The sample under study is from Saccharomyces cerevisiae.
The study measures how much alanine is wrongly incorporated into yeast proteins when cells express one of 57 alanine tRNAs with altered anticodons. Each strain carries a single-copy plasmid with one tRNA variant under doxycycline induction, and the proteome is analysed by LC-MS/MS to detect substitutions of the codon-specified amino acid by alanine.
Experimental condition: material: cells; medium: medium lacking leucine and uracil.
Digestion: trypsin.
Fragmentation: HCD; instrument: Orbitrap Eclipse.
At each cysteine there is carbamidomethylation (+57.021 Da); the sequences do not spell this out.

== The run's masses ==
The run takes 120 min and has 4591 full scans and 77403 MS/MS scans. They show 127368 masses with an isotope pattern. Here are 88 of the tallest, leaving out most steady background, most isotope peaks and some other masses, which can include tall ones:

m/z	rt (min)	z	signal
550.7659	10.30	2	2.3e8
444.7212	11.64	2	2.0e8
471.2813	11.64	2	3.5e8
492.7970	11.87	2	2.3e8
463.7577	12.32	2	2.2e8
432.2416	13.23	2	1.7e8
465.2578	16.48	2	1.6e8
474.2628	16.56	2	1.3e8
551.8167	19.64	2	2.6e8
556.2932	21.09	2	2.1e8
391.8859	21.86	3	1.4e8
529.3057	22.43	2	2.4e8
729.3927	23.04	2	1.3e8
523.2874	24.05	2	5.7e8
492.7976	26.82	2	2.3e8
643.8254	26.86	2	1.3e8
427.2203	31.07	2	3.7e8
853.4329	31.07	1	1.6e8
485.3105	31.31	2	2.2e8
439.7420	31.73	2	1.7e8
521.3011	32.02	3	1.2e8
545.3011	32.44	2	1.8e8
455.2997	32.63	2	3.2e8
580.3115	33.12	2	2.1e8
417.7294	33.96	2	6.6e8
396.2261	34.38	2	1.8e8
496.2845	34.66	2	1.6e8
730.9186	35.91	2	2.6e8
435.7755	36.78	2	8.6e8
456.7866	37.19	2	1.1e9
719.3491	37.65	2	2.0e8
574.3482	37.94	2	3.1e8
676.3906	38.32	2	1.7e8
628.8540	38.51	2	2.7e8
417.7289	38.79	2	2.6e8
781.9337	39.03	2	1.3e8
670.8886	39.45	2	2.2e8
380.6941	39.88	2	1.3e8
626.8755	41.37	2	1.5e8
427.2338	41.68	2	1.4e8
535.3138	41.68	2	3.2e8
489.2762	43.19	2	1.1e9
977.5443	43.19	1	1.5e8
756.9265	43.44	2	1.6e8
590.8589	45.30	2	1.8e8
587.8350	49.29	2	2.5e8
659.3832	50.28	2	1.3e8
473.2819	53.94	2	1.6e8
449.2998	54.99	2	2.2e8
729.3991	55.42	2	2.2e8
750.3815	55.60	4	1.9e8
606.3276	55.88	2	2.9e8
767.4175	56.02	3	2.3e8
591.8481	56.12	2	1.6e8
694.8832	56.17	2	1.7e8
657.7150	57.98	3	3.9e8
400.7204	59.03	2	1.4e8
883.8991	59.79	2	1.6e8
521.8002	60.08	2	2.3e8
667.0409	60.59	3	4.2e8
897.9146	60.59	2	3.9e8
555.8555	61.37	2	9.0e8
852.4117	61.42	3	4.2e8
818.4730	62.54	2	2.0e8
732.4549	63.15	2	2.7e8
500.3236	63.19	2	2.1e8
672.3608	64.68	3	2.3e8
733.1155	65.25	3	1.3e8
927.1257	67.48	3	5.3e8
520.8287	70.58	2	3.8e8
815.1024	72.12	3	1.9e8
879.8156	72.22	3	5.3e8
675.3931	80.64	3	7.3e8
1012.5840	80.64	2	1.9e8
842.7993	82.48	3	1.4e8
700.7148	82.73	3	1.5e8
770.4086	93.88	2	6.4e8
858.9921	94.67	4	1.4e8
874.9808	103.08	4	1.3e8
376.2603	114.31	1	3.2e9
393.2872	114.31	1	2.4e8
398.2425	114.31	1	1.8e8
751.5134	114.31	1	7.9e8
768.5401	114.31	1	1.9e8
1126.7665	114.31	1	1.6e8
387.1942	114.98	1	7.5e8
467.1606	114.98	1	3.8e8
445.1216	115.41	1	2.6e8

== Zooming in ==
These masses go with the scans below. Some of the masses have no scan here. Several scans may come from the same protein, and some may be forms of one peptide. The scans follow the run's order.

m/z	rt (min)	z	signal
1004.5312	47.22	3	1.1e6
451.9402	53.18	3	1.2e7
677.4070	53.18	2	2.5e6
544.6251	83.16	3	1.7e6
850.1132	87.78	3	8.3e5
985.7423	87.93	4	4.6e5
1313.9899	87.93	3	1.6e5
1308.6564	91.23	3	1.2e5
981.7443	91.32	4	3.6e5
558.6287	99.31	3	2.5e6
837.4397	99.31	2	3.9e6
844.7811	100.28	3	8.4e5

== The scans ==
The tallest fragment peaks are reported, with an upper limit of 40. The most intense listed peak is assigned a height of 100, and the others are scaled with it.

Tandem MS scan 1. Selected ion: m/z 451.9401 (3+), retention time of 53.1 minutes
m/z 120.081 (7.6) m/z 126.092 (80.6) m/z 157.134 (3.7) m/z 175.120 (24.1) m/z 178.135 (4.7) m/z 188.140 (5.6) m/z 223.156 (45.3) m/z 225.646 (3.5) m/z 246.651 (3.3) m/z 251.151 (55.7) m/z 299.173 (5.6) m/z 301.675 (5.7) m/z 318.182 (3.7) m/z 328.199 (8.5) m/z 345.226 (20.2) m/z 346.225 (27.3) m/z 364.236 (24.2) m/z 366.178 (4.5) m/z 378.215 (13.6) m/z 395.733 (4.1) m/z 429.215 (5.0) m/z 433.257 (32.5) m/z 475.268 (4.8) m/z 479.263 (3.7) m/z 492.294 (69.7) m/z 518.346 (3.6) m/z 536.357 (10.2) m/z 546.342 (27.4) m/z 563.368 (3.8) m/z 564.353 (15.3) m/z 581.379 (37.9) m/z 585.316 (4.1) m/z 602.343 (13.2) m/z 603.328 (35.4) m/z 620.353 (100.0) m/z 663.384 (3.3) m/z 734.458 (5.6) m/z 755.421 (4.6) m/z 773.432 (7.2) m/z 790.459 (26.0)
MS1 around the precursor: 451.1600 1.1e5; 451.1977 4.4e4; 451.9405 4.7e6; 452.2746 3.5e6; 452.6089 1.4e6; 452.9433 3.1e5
What each peak is: 620.353 [y4], 126.092 [imm K(ac)-NH3], 492.294 [y3], 251.151 [b2], 223.156 [a2], 603.328 [y4-NH3], 433.257 [b4-H2O], 546.342 [b5-H2O], 346.225 [b3-H2O], 790.459 [y5], 364.236 [b3], 175.120 [y1], 345.226 [y2], 564.353 [b5], 602.343 [y4-H2O], 536.357 [a5], 328.199 [y2-NH3], 120.081 [imm F], 773.432 [y5-NH3], 734.458 [b6], 299.173 [K(+42.01)Q internal], 475.268 [y3-NH3], 395.733 [y5^2], 318.182 [FK(+42.01) internal], 246.651 [y3^2]
Candidate: HILSIK(+42.01)QFK(+42.01)R - 0.90
Protein: Multifunctional protein URA2 (URA2, P07259)

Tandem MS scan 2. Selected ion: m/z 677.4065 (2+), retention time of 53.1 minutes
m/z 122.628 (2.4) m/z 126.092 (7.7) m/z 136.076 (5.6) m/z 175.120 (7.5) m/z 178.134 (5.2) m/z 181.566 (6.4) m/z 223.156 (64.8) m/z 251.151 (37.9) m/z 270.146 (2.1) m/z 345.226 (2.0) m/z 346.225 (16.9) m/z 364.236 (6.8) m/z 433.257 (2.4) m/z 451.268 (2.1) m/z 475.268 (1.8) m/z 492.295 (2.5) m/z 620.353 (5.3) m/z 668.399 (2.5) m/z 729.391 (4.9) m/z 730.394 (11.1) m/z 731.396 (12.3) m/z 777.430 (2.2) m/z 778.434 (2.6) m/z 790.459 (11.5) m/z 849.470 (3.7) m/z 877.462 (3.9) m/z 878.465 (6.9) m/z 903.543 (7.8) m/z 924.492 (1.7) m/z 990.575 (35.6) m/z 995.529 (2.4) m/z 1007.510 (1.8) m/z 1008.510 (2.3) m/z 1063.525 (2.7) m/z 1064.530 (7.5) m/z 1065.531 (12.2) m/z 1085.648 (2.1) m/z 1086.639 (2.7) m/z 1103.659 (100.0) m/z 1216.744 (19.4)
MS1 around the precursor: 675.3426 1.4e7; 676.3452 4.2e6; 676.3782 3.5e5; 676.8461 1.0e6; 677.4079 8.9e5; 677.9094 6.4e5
The same neutral mass as scan 1, at another charge and at about the same time. The peaks in common include scan 1's b2, b3, y1, y2, y3, y4 and y5.
What each peak is: 1103.659 [y8], 223.156 [a2], 251.151 [b2], 990.575 [y7], 1216.744 [y9], 346.225 [b3-H2O], 790.459 [y5], 903.543 [y6], 126.092 [imm K(ac)-NH3], 175.120 [y1], 364.236 [b3], 620.353 [y4], 1086.639 [y8-NH3], 668.399 [p-H2O^2], 492.295 [y3], 433.257 [b4-H2O], 451.268 [b4], 1085.648 [y8-H2O], 345.226 [y2], 475.268 [y3-NH3]
Candidate: HILSIK(+42.01)QFK(+42.01)R - 0.90
Protein: Multifunctional protein URA2 (URA2, P07259)

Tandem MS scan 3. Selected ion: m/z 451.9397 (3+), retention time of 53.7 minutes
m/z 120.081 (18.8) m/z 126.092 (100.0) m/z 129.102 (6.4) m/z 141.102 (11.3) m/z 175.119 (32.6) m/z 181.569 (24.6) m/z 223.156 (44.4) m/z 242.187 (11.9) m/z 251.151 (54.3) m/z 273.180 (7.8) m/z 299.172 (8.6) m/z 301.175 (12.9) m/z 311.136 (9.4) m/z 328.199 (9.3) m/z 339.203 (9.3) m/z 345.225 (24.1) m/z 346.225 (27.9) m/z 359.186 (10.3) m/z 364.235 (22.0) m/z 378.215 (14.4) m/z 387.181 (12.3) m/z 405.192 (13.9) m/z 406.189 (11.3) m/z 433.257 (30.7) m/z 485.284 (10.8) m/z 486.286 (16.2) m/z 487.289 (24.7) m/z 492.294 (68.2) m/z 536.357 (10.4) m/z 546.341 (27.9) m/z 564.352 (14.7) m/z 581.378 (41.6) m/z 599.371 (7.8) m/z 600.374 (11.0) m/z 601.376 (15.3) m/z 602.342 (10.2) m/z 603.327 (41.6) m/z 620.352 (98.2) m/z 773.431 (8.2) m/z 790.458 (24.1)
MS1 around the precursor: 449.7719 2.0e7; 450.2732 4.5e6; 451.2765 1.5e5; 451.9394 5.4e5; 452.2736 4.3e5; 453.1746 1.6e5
The same neutral mass as scan 2, at another charge. Shared peaks include scan 2's b2, b3, y1, y2, y3, y4 and y5.
What each peak is: 126.092 [imm K(ac)-NH3], 620.352 [y4], 492.294 [y3], 251.151 [b2], 223.156 [a2], 603.327 [y4-NH3], 175.119 [y1], 433.257 [b4-H2O], 546.341 [b5-H2O], 346.225 [b3-H2O], 790.458 [y5], 345.225 [y2], 364.235 [b3], 120.081 [imm F], 564.352 [b5], 536.357 [a5], 602.342 [y4-H2O], 328.199 [y2-NH3], 299.172 [K(+42.01)Q internal], 773.431 [y5-NH3]
Candidate: HILSIK(+42.01)QFK(+42.01)R - 0.90
Protein: Multifunctional protein URA2 (URA2, P07259)

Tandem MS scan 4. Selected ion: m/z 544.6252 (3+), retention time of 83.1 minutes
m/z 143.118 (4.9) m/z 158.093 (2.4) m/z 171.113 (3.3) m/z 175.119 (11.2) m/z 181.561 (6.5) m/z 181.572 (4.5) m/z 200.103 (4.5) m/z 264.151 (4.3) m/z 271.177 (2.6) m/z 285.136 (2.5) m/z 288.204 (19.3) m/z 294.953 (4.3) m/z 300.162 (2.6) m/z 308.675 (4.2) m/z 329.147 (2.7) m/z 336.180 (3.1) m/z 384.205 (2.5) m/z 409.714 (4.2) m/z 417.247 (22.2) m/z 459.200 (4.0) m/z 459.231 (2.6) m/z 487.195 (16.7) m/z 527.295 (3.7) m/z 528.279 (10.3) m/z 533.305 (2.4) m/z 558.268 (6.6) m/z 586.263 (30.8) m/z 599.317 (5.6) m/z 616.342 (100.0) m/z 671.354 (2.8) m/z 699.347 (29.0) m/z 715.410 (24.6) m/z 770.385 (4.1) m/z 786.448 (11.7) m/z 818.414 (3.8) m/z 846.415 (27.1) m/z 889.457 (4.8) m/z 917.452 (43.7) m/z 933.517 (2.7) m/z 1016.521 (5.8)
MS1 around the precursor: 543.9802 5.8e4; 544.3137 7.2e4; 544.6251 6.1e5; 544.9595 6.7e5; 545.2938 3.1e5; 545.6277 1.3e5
What each peak is: 616.342 [y5], 917.452 [b8], 586.263 [b5], 699.347 [b6], 846.415 [b7], 715.410 [y6], 417.247 [y3], 288.204 [y2], 487.195 [b4], 786.448 [y7], 175.119 [y1], 528.279 [y4-NH3], 558.268 [a5], 1016.521 [b9], 599.317 [y5-NH3], 143.118 [AV-CO internal], 889.457 [a8], 200.103 [AQ internal], 264.151 [y4-H2O^2], 308.675 [y5^2], 459.200 [a4], 527.295 [y4-H2O], 171.113 [AV internal], 671.354 [a6], 933.517 [y8], 329.147 [AQE internal], 300.162 [y5-NH3^2], 459.231 [b8^2], 271.177 [y2-NH3], 285.136 [FH internal], 384.205 [FHV internal], 158.093 [y1-NH3]
Candidate: SDFHVLFAVAQELR - 0.99
Protein: Multifunctional protein URA2 (URA2, P07259)

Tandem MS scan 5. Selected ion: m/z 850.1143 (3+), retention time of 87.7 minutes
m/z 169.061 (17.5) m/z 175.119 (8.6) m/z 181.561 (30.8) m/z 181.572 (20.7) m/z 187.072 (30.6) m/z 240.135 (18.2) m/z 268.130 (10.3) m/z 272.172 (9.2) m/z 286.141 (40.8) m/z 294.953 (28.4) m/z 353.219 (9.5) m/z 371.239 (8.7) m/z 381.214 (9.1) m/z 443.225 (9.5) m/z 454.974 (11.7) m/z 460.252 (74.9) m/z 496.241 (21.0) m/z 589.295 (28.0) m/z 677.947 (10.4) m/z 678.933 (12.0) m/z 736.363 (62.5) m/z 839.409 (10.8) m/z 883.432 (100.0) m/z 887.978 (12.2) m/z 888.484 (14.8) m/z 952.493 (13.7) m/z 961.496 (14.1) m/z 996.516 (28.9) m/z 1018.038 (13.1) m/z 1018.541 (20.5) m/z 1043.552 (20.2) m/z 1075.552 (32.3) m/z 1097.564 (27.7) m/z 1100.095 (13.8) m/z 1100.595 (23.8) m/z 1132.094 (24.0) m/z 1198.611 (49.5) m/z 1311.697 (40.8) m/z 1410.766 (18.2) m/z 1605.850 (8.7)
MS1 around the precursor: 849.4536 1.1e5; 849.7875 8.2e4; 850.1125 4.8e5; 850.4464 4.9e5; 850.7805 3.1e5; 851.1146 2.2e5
What each peak is: 883.432 [y7], 460.252 [y4], 736.363 [y6], 1198.611 [y10], 1311.697 [y11], 286.141 [b3], 1075.552 [y18^2], 187.072 [b2], 996.516 [y8], 589.295 [y5], 1097.564 [y9], 1132.094 [y19^2], 1100.595 [y19-CH4SO^2+i], 496.241 [b5-H2O], 1018.541 [y17^2+i], 1043.552 [y18-CH4SO^2], 1410.766 [y12], 169.061 [b2-H2O], 888.484 [y15^2+i], 961.496 [y16^2], 1100.095 [y19-CH4SO^2], 952.493 [y16-H2O^2], 1018.038 [y17^2], 887.978 [y15^2], 268.130 [b3-H2O], 443.225 [y4-NH3], 381.214 [b4-H2O], 175.119 [y1]
Candidate: EGVLDLM(+15.99)K(+42.01)GHVITTIFFEPSTR - 0.99
Protein: Multifunctional protein URA2 (URA2, P07259)

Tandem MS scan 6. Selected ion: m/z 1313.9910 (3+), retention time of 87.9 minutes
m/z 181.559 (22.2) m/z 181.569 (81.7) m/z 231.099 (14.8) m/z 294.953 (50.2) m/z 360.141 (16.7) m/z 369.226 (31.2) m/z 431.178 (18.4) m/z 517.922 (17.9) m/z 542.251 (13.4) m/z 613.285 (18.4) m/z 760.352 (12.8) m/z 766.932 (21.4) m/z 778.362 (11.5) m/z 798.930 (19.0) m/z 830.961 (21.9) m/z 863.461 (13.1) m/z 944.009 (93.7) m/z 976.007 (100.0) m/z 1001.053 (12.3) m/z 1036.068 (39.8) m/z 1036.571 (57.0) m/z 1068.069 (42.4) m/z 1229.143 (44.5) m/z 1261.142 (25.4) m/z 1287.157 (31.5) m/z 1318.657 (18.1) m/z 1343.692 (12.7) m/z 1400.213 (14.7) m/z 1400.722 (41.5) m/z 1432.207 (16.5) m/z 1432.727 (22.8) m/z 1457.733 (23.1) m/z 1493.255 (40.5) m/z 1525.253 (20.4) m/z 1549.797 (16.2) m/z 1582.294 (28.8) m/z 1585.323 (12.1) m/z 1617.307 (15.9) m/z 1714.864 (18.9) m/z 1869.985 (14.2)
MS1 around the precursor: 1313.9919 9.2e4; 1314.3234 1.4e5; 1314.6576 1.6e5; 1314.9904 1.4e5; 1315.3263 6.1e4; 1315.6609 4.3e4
What each peak is: 976.007 [y16^2], 944.009 [y16-CH4SO^2], 1036.571 [y18-CH4SO^2+i], 1229.143 [y22-CH4SO^2], 1068.069 [y18^2], 1400.722 [y25-CH4SO^2+i], 1493.255 [y27-CH4SO^2], 1036.068 [y18-CH4SO^2], 369.226 [y3], 1261.142 [y22^2], 766.932 [y13-CH4SO^2], 1525.253 [y27^2], 798.930 [y13^2], 431.178 [TEEA internal], 1318.657 [y23^2], 360.141 [TEE internal], 1432.207 [y25^2], 1617.307 [y29^2], 1400.213 [y25-CH4SO^2], 760.352 [b7-H2O], 778.362 [b7]
Candidate: FSITEEAIADNLDAAEDAIPEQPLEQK(+42.01)LM(+15.99)SSRPPR - 0.90
Protein: Multifunctional protein URA2 (URA2, P07259)

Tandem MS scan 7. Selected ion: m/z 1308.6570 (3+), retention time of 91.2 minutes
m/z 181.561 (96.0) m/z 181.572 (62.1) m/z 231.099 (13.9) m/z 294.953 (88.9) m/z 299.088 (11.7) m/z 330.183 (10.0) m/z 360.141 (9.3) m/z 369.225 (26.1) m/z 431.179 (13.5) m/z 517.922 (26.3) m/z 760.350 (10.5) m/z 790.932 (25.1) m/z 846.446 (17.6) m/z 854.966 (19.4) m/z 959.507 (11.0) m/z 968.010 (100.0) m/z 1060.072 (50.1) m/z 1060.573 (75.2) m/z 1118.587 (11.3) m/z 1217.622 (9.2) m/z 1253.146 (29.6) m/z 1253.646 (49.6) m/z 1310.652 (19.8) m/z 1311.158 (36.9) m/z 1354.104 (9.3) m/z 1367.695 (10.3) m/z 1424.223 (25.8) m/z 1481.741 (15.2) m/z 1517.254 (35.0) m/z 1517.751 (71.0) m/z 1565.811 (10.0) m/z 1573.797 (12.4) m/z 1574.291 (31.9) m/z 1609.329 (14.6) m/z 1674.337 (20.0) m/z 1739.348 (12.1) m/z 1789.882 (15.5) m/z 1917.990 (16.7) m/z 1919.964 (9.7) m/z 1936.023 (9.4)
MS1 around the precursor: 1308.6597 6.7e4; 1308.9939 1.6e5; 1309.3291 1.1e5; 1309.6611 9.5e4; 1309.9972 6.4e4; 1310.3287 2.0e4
Compared with scan 6, the neutral mass is about 16.00 Da lighter. Shared peaks include that scan's y3. Moved by the same mass, divided by the ion's charge: that scan's y13^2 to 790.932, y16^2 to 968.010, y18^2 to 1060.072, y22^2 to 1253.146, y23^2 to 1310.652.
What each peak is: 968.010 [y16^2], 1060.573 [y18^2+i], 1517.751 [y27^2+i], 1060.072 [y18^2], 1253.646 [y22^2+i], 1311.158 [y23^2+i], 1517.254 [y27^2], 1574.291 [y28^2+i], 1253.146 [y22^2], 369.225 [y3], 1424.223 [y25^2], 790.932 [y13^2], 1310.652 [y23^2], 854.966 [y14^2], 846.446 [y14-NH3^2], 1917.990 [y16-NH3], 1481.741 [y26^2], 1609.329 [y29^2], 431.179 [TEEA internal], 1573.797 [y28^2], 959.507 [y16-NH3^2], 760.350 [b7-H2O], 330.183 [b3-H2O], 360.141 [TEE internal], 1217.622 [y21^2]
Candidate: FSITEEAIADNLDAAEDAIPEQPLEQK(+42.01)LMSSRPPR - 0.90
Protein: Multifunctional protein URA2 (URA2, P07259)

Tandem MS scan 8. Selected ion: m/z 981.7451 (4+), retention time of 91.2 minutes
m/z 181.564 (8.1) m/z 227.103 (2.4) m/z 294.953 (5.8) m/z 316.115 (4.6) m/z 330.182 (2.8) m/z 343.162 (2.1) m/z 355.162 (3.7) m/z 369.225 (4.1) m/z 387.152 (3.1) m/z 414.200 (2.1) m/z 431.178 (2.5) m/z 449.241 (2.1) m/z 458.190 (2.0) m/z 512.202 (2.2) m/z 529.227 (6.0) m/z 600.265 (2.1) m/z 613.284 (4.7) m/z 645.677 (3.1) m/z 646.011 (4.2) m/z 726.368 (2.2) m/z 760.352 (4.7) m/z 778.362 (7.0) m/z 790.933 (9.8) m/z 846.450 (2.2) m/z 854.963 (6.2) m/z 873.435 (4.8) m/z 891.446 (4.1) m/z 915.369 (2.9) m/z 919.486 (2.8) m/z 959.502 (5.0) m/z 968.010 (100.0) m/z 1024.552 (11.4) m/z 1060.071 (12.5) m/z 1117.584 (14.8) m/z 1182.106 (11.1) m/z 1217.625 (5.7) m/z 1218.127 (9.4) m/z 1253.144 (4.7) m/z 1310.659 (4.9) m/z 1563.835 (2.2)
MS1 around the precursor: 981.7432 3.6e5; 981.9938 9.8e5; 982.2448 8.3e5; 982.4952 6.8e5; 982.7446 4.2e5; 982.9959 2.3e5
The same neutral mass as scan 7, in a different charge state and at about the same time. Recurring here: that scan's y3, y13^2, y14^2, y16^2, y18^2, y21^2, y22^2 and y23^2.
What each peak is: 968.010 [y16^2], 1117.584 [y19^2], 1060.071 [y18^2], 1024.552 [y17^2], 1182.106 [y20^2], 790.933 [y13^2], 1218.127 [y21^2+i], 778.362 [b7], 854.963 [y14^2], 1217.625 [y21^2], 959.502 [y16-NH3^2], 1310.659 [y23^2], 873.435 [b8-H2O], 1253.144 [y22^2], 760.352 [b7-H2O], 316.115 [AED internal], 646.011 [y16^3+i], 369.225 [y3], 891.446 [b8], 355.162 [PEQ internal], 645.677 [y16^3], 387.152 [DAAE internal], 330.182 [b3-H2O], 919.486 [y15^2], 431.178 [TEEA internal], 227.103 [PE internal], 1563.835 [y13-NH3], 846.450 [y14-NH3^2], 414.200 [IADN internal], 343.162 [DNL internal], 449.241 [b4], 458.190 [DNLD internal]
Candidate: FSITEEAIADNLDAAEDAIPEQPLEQK(+42.01)LMSSRPPR - 0.90
Protein: Multifunctional protein URA2 (URA2, P07259)

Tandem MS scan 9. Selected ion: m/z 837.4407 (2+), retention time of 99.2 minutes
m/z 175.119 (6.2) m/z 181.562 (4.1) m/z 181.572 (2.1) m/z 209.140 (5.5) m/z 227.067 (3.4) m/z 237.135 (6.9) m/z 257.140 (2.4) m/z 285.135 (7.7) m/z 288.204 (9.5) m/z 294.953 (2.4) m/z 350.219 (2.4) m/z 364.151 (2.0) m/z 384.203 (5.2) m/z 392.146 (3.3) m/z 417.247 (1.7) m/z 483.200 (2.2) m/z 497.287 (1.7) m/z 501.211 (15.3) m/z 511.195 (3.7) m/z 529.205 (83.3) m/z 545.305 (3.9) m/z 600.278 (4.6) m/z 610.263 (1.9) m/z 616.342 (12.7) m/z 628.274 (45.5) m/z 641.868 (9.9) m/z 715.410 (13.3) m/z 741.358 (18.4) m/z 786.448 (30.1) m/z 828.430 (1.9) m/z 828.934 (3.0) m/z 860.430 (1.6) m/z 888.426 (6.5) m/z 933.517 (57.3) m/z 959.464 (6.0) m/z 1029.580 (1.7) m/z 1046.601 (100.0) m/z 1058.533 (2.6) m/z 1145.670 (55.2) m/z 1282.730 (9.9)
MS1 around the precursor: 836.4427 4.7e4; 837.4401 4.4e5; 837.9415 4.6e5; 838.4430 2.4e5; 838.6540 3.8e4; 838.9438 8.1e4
Compared with scan 4, the neutral mass is about 42.01 Da heavier. Recurring here: that scan's y1, y2, y3, y5, y6, y7 and y8. Moved by the same mass: scan 4's b4 to 529.205, b5 to 628.274, b6 to 741.358, b7 to 888.426, b8 to 959.464.
What each peak is: 1046.601 [y9], 529.205 [b4], 933.517 [y8], 1145.670 [y10], 628.274 [b5], 786.448 [y7], 741.358 [b6], 501.211 [a4], 715.410 [y6], 616.342 [y5], 641.868 [y11^2], 1282.730 [y11], 288.204 [y2], 285.135 [FH internal], 237.135 [HV internal], 888.426 [b7], 175.119 [y1], 959.464 [b8], 209.140 [HV-CO internal], 384.203 [FHV internal], 600.278 [a5], 545.305 [y4], 511.195 [b4-H2O], 227.067 [b2-H2O], 392.146 [b3], 828.934 [p-H2O^2+i], 1058.533 [b9], 257.140 [FH-CO internal], 350.219 [HVL internal], 364.151 [a3], 828.430 [p-H2O^2], 610.263 [b5-H2O], 497.287 [FHVL internal], 1029.580 [y9-NH3], 417.247 [y3], 860.430 [a7]
Candidate: (+42.01)-SDFHVLFAVAQELR - 0.85; something unlisted - 0.15
Protein: Multifunctional protein URA2 (URA2, P07259)

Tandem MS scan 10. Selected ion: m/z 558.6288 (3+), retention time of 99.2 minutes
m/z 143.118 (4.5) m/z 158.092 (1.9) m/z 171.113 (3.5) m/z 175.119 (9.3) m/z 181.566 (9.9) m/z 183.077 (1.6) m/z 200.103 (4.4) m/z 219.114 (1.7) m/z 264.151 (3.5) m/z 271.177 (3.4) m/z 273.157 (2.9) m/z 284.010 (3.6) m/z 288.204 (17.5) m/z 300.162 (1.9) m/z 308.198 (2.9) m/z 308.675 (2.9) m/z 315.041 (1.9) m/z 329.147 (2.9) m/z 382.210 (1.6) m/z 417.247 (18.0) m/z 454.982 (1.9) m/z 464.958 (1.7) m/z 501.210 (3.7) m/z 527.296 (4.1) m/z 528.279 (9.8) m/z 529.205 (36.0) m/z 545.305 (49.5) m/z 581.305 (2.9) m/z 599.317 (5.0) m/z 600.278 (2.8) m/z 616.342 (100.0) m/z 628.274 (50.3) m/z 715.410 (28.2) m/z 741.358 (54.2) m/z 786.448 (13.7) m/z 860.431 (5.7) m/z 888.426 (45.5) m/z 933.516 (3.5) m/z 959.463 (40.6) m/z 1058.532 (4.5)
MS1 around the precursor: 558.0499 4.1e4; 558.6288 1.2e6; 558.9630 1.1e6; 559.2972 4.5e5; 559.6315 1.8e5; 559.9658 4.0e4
The same neutral mass as scan 9, at another charge and at about the same time. Shared peaks include that scan's y1, y2, y3, y4, y5, y6, y7 and y8.
What each peak is: 616.342 [y5], 741.358 [b6], 628.274 [b5], 545.305 [y4], 888.426 [b7], 959.463 [b8], 529.205 [b4], 715.410 [y6], 417.247 [y3], 288.204 [y2], 786.448 [y7], 528.279 [y4-NH3], 175.119 [y1], 860.431 [a7], 599.317 [y5-NH3], 1058.532 [b9], 143.118 [AV-CO internal], 200.103 [AQ internal], 527.296 [y4-H2O], 501.210 [a4], 264.151 [y4-H2O^2], 933.516 [y8], 171.113 [AV internal], 271.177 [y2-NH3], 308.675 [y5^2], 273.157 [y4^2], 329.147 [AQE internal], 600.278 [a5], 300.162 [y5-NH3^2], 158.092 [y1-NH3], 219.114 [FA internal]
Candidate: (+42.01)-SDFHVLFAVAQELR - 0.85; something unlisted - 0.15
Protein: Multifunctional protein URA2 (URA2, P07259)

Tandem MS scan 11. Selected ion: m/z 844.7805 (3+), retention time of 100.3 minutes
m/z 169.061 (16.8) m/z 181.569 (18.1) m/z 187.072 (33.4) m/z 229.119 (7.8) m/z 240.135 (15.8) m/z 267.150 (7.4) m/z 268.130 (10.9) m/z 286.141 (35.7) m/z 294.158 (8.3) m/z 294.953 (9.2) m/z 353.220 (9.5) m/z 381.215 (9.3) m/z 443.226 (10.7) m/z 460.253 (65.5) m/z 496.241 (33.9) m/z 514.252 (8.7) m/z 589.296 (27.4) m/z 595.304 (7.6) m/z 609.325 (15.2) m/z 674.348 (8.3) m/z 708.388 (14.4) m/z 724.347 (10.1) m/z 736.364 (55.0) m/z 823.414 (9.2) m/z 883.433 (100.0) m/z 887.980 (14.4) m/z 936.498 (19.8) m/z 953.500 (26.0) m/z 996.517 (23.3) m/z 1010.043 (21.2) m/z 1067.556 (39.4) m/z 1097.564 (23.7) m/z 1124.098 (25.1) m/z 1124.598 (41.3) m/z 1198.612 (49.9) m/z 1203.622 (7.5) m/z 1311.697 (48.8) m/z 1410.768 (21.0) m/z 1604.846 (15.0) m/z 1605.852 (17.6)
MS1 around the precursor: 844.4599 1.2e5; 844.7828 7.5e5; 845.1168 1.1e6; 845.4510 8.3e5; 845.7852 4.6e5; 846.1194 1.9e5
Against scan 5, this peptide measures about 16.00 Da lighter. The peaks in common include that scan's y6, y7, y8, y9, y10, y11, y12 and y15^2. Moved by the same mass, divided by the ion's charge: scan 5's y16^2 to 953.500, y17^2 to 1010.043, y18^2 to 1067.556, y19^2 to 1124.098.
What each peak is: 883.433 [y7], 460.253 [y4], 736.364 [y6], 1198.612 [y10], 1311.697 [y11], 1124.598 [y19^2+i], 1067.556 [y18^2], 286.141 [b3], 496.241 [b5-H2O], 187.072 [b2], 589.296 [y5], 953.500 [y16^2], 1124.098 [y19^2], 1097.564 [y9], 996.517 [y8], 1010.043 [y17^2], 1410.768 [y12], 1605.852 [y14+i], 169.061 [b2-H2O], 609.325 [b6-H2O], 1604.846 [y14], 887.980 [y15^2], 268.130 [b3-H2O], 443.226 [y4-NH3], 381.215 [b4-H2O], 514.252 [b5], 294.158 [GHV internal], 229.119 [LD internal], 1203.622 [b11-H2O]
Candidate: EGVLDLMK(+42.01)GHVITTIFFEPSTR - 0.99
Protein: Multifunctional protein URA2 (URA2, P07259)

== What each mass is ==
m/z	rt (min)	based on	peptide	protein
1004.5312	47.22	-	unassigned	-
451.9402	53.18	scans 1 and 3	HILSIK(+42.01)QFK(+42.01)R	URA2
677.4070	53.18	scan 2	HILSIK(+42.01)QFK(+42.01)R	URA2
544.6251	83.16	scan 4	SDFHVLFAVAQELR	URA2
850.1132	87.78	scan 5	EGVLDLM(+15.99)K(+42.01)GHVITTIFFEPSTR	URA2
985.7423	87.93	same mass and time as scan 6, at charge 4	FSITEEAIADNLDAAEDAIPEQPLEQK(+42.01)LM(+15.99)SSRPPR	URA2
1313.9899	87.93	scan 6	FSITEEAIADNLDAAEDAIPEQPLEQK(+42.01)LM(+15.99)SSRPPR	URA2
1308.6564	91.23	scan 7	FSITEEAIADNLDAAEDAIPEQPLEQK(+42.01)LMSSRPPR	URA2
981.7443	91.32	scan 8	FSITEEAIADNLDAAEDAIPEQPLEQK(+42.01)LMSSRPPR	URA2
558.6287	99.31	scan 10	(+42.01)-SDFHVLFAVAQELR	URA2
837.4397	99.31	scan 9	(+42.01)-SDFHVLFAVAQELR	URA2
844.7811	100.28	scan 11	EGVLDLMK(+42.01)GHVITTIFFEPSTR	URA2

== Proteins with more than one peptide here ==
- Scans 1, 2, 3, 4, 5, 6, 7, 8, 9, 10 and 11: 4 peptides of Multifunctional protein URA2 (URA2, P07259). These scans cover residues 1856-1890, 1912-1935 and 1941-1962 of its 2214 residues.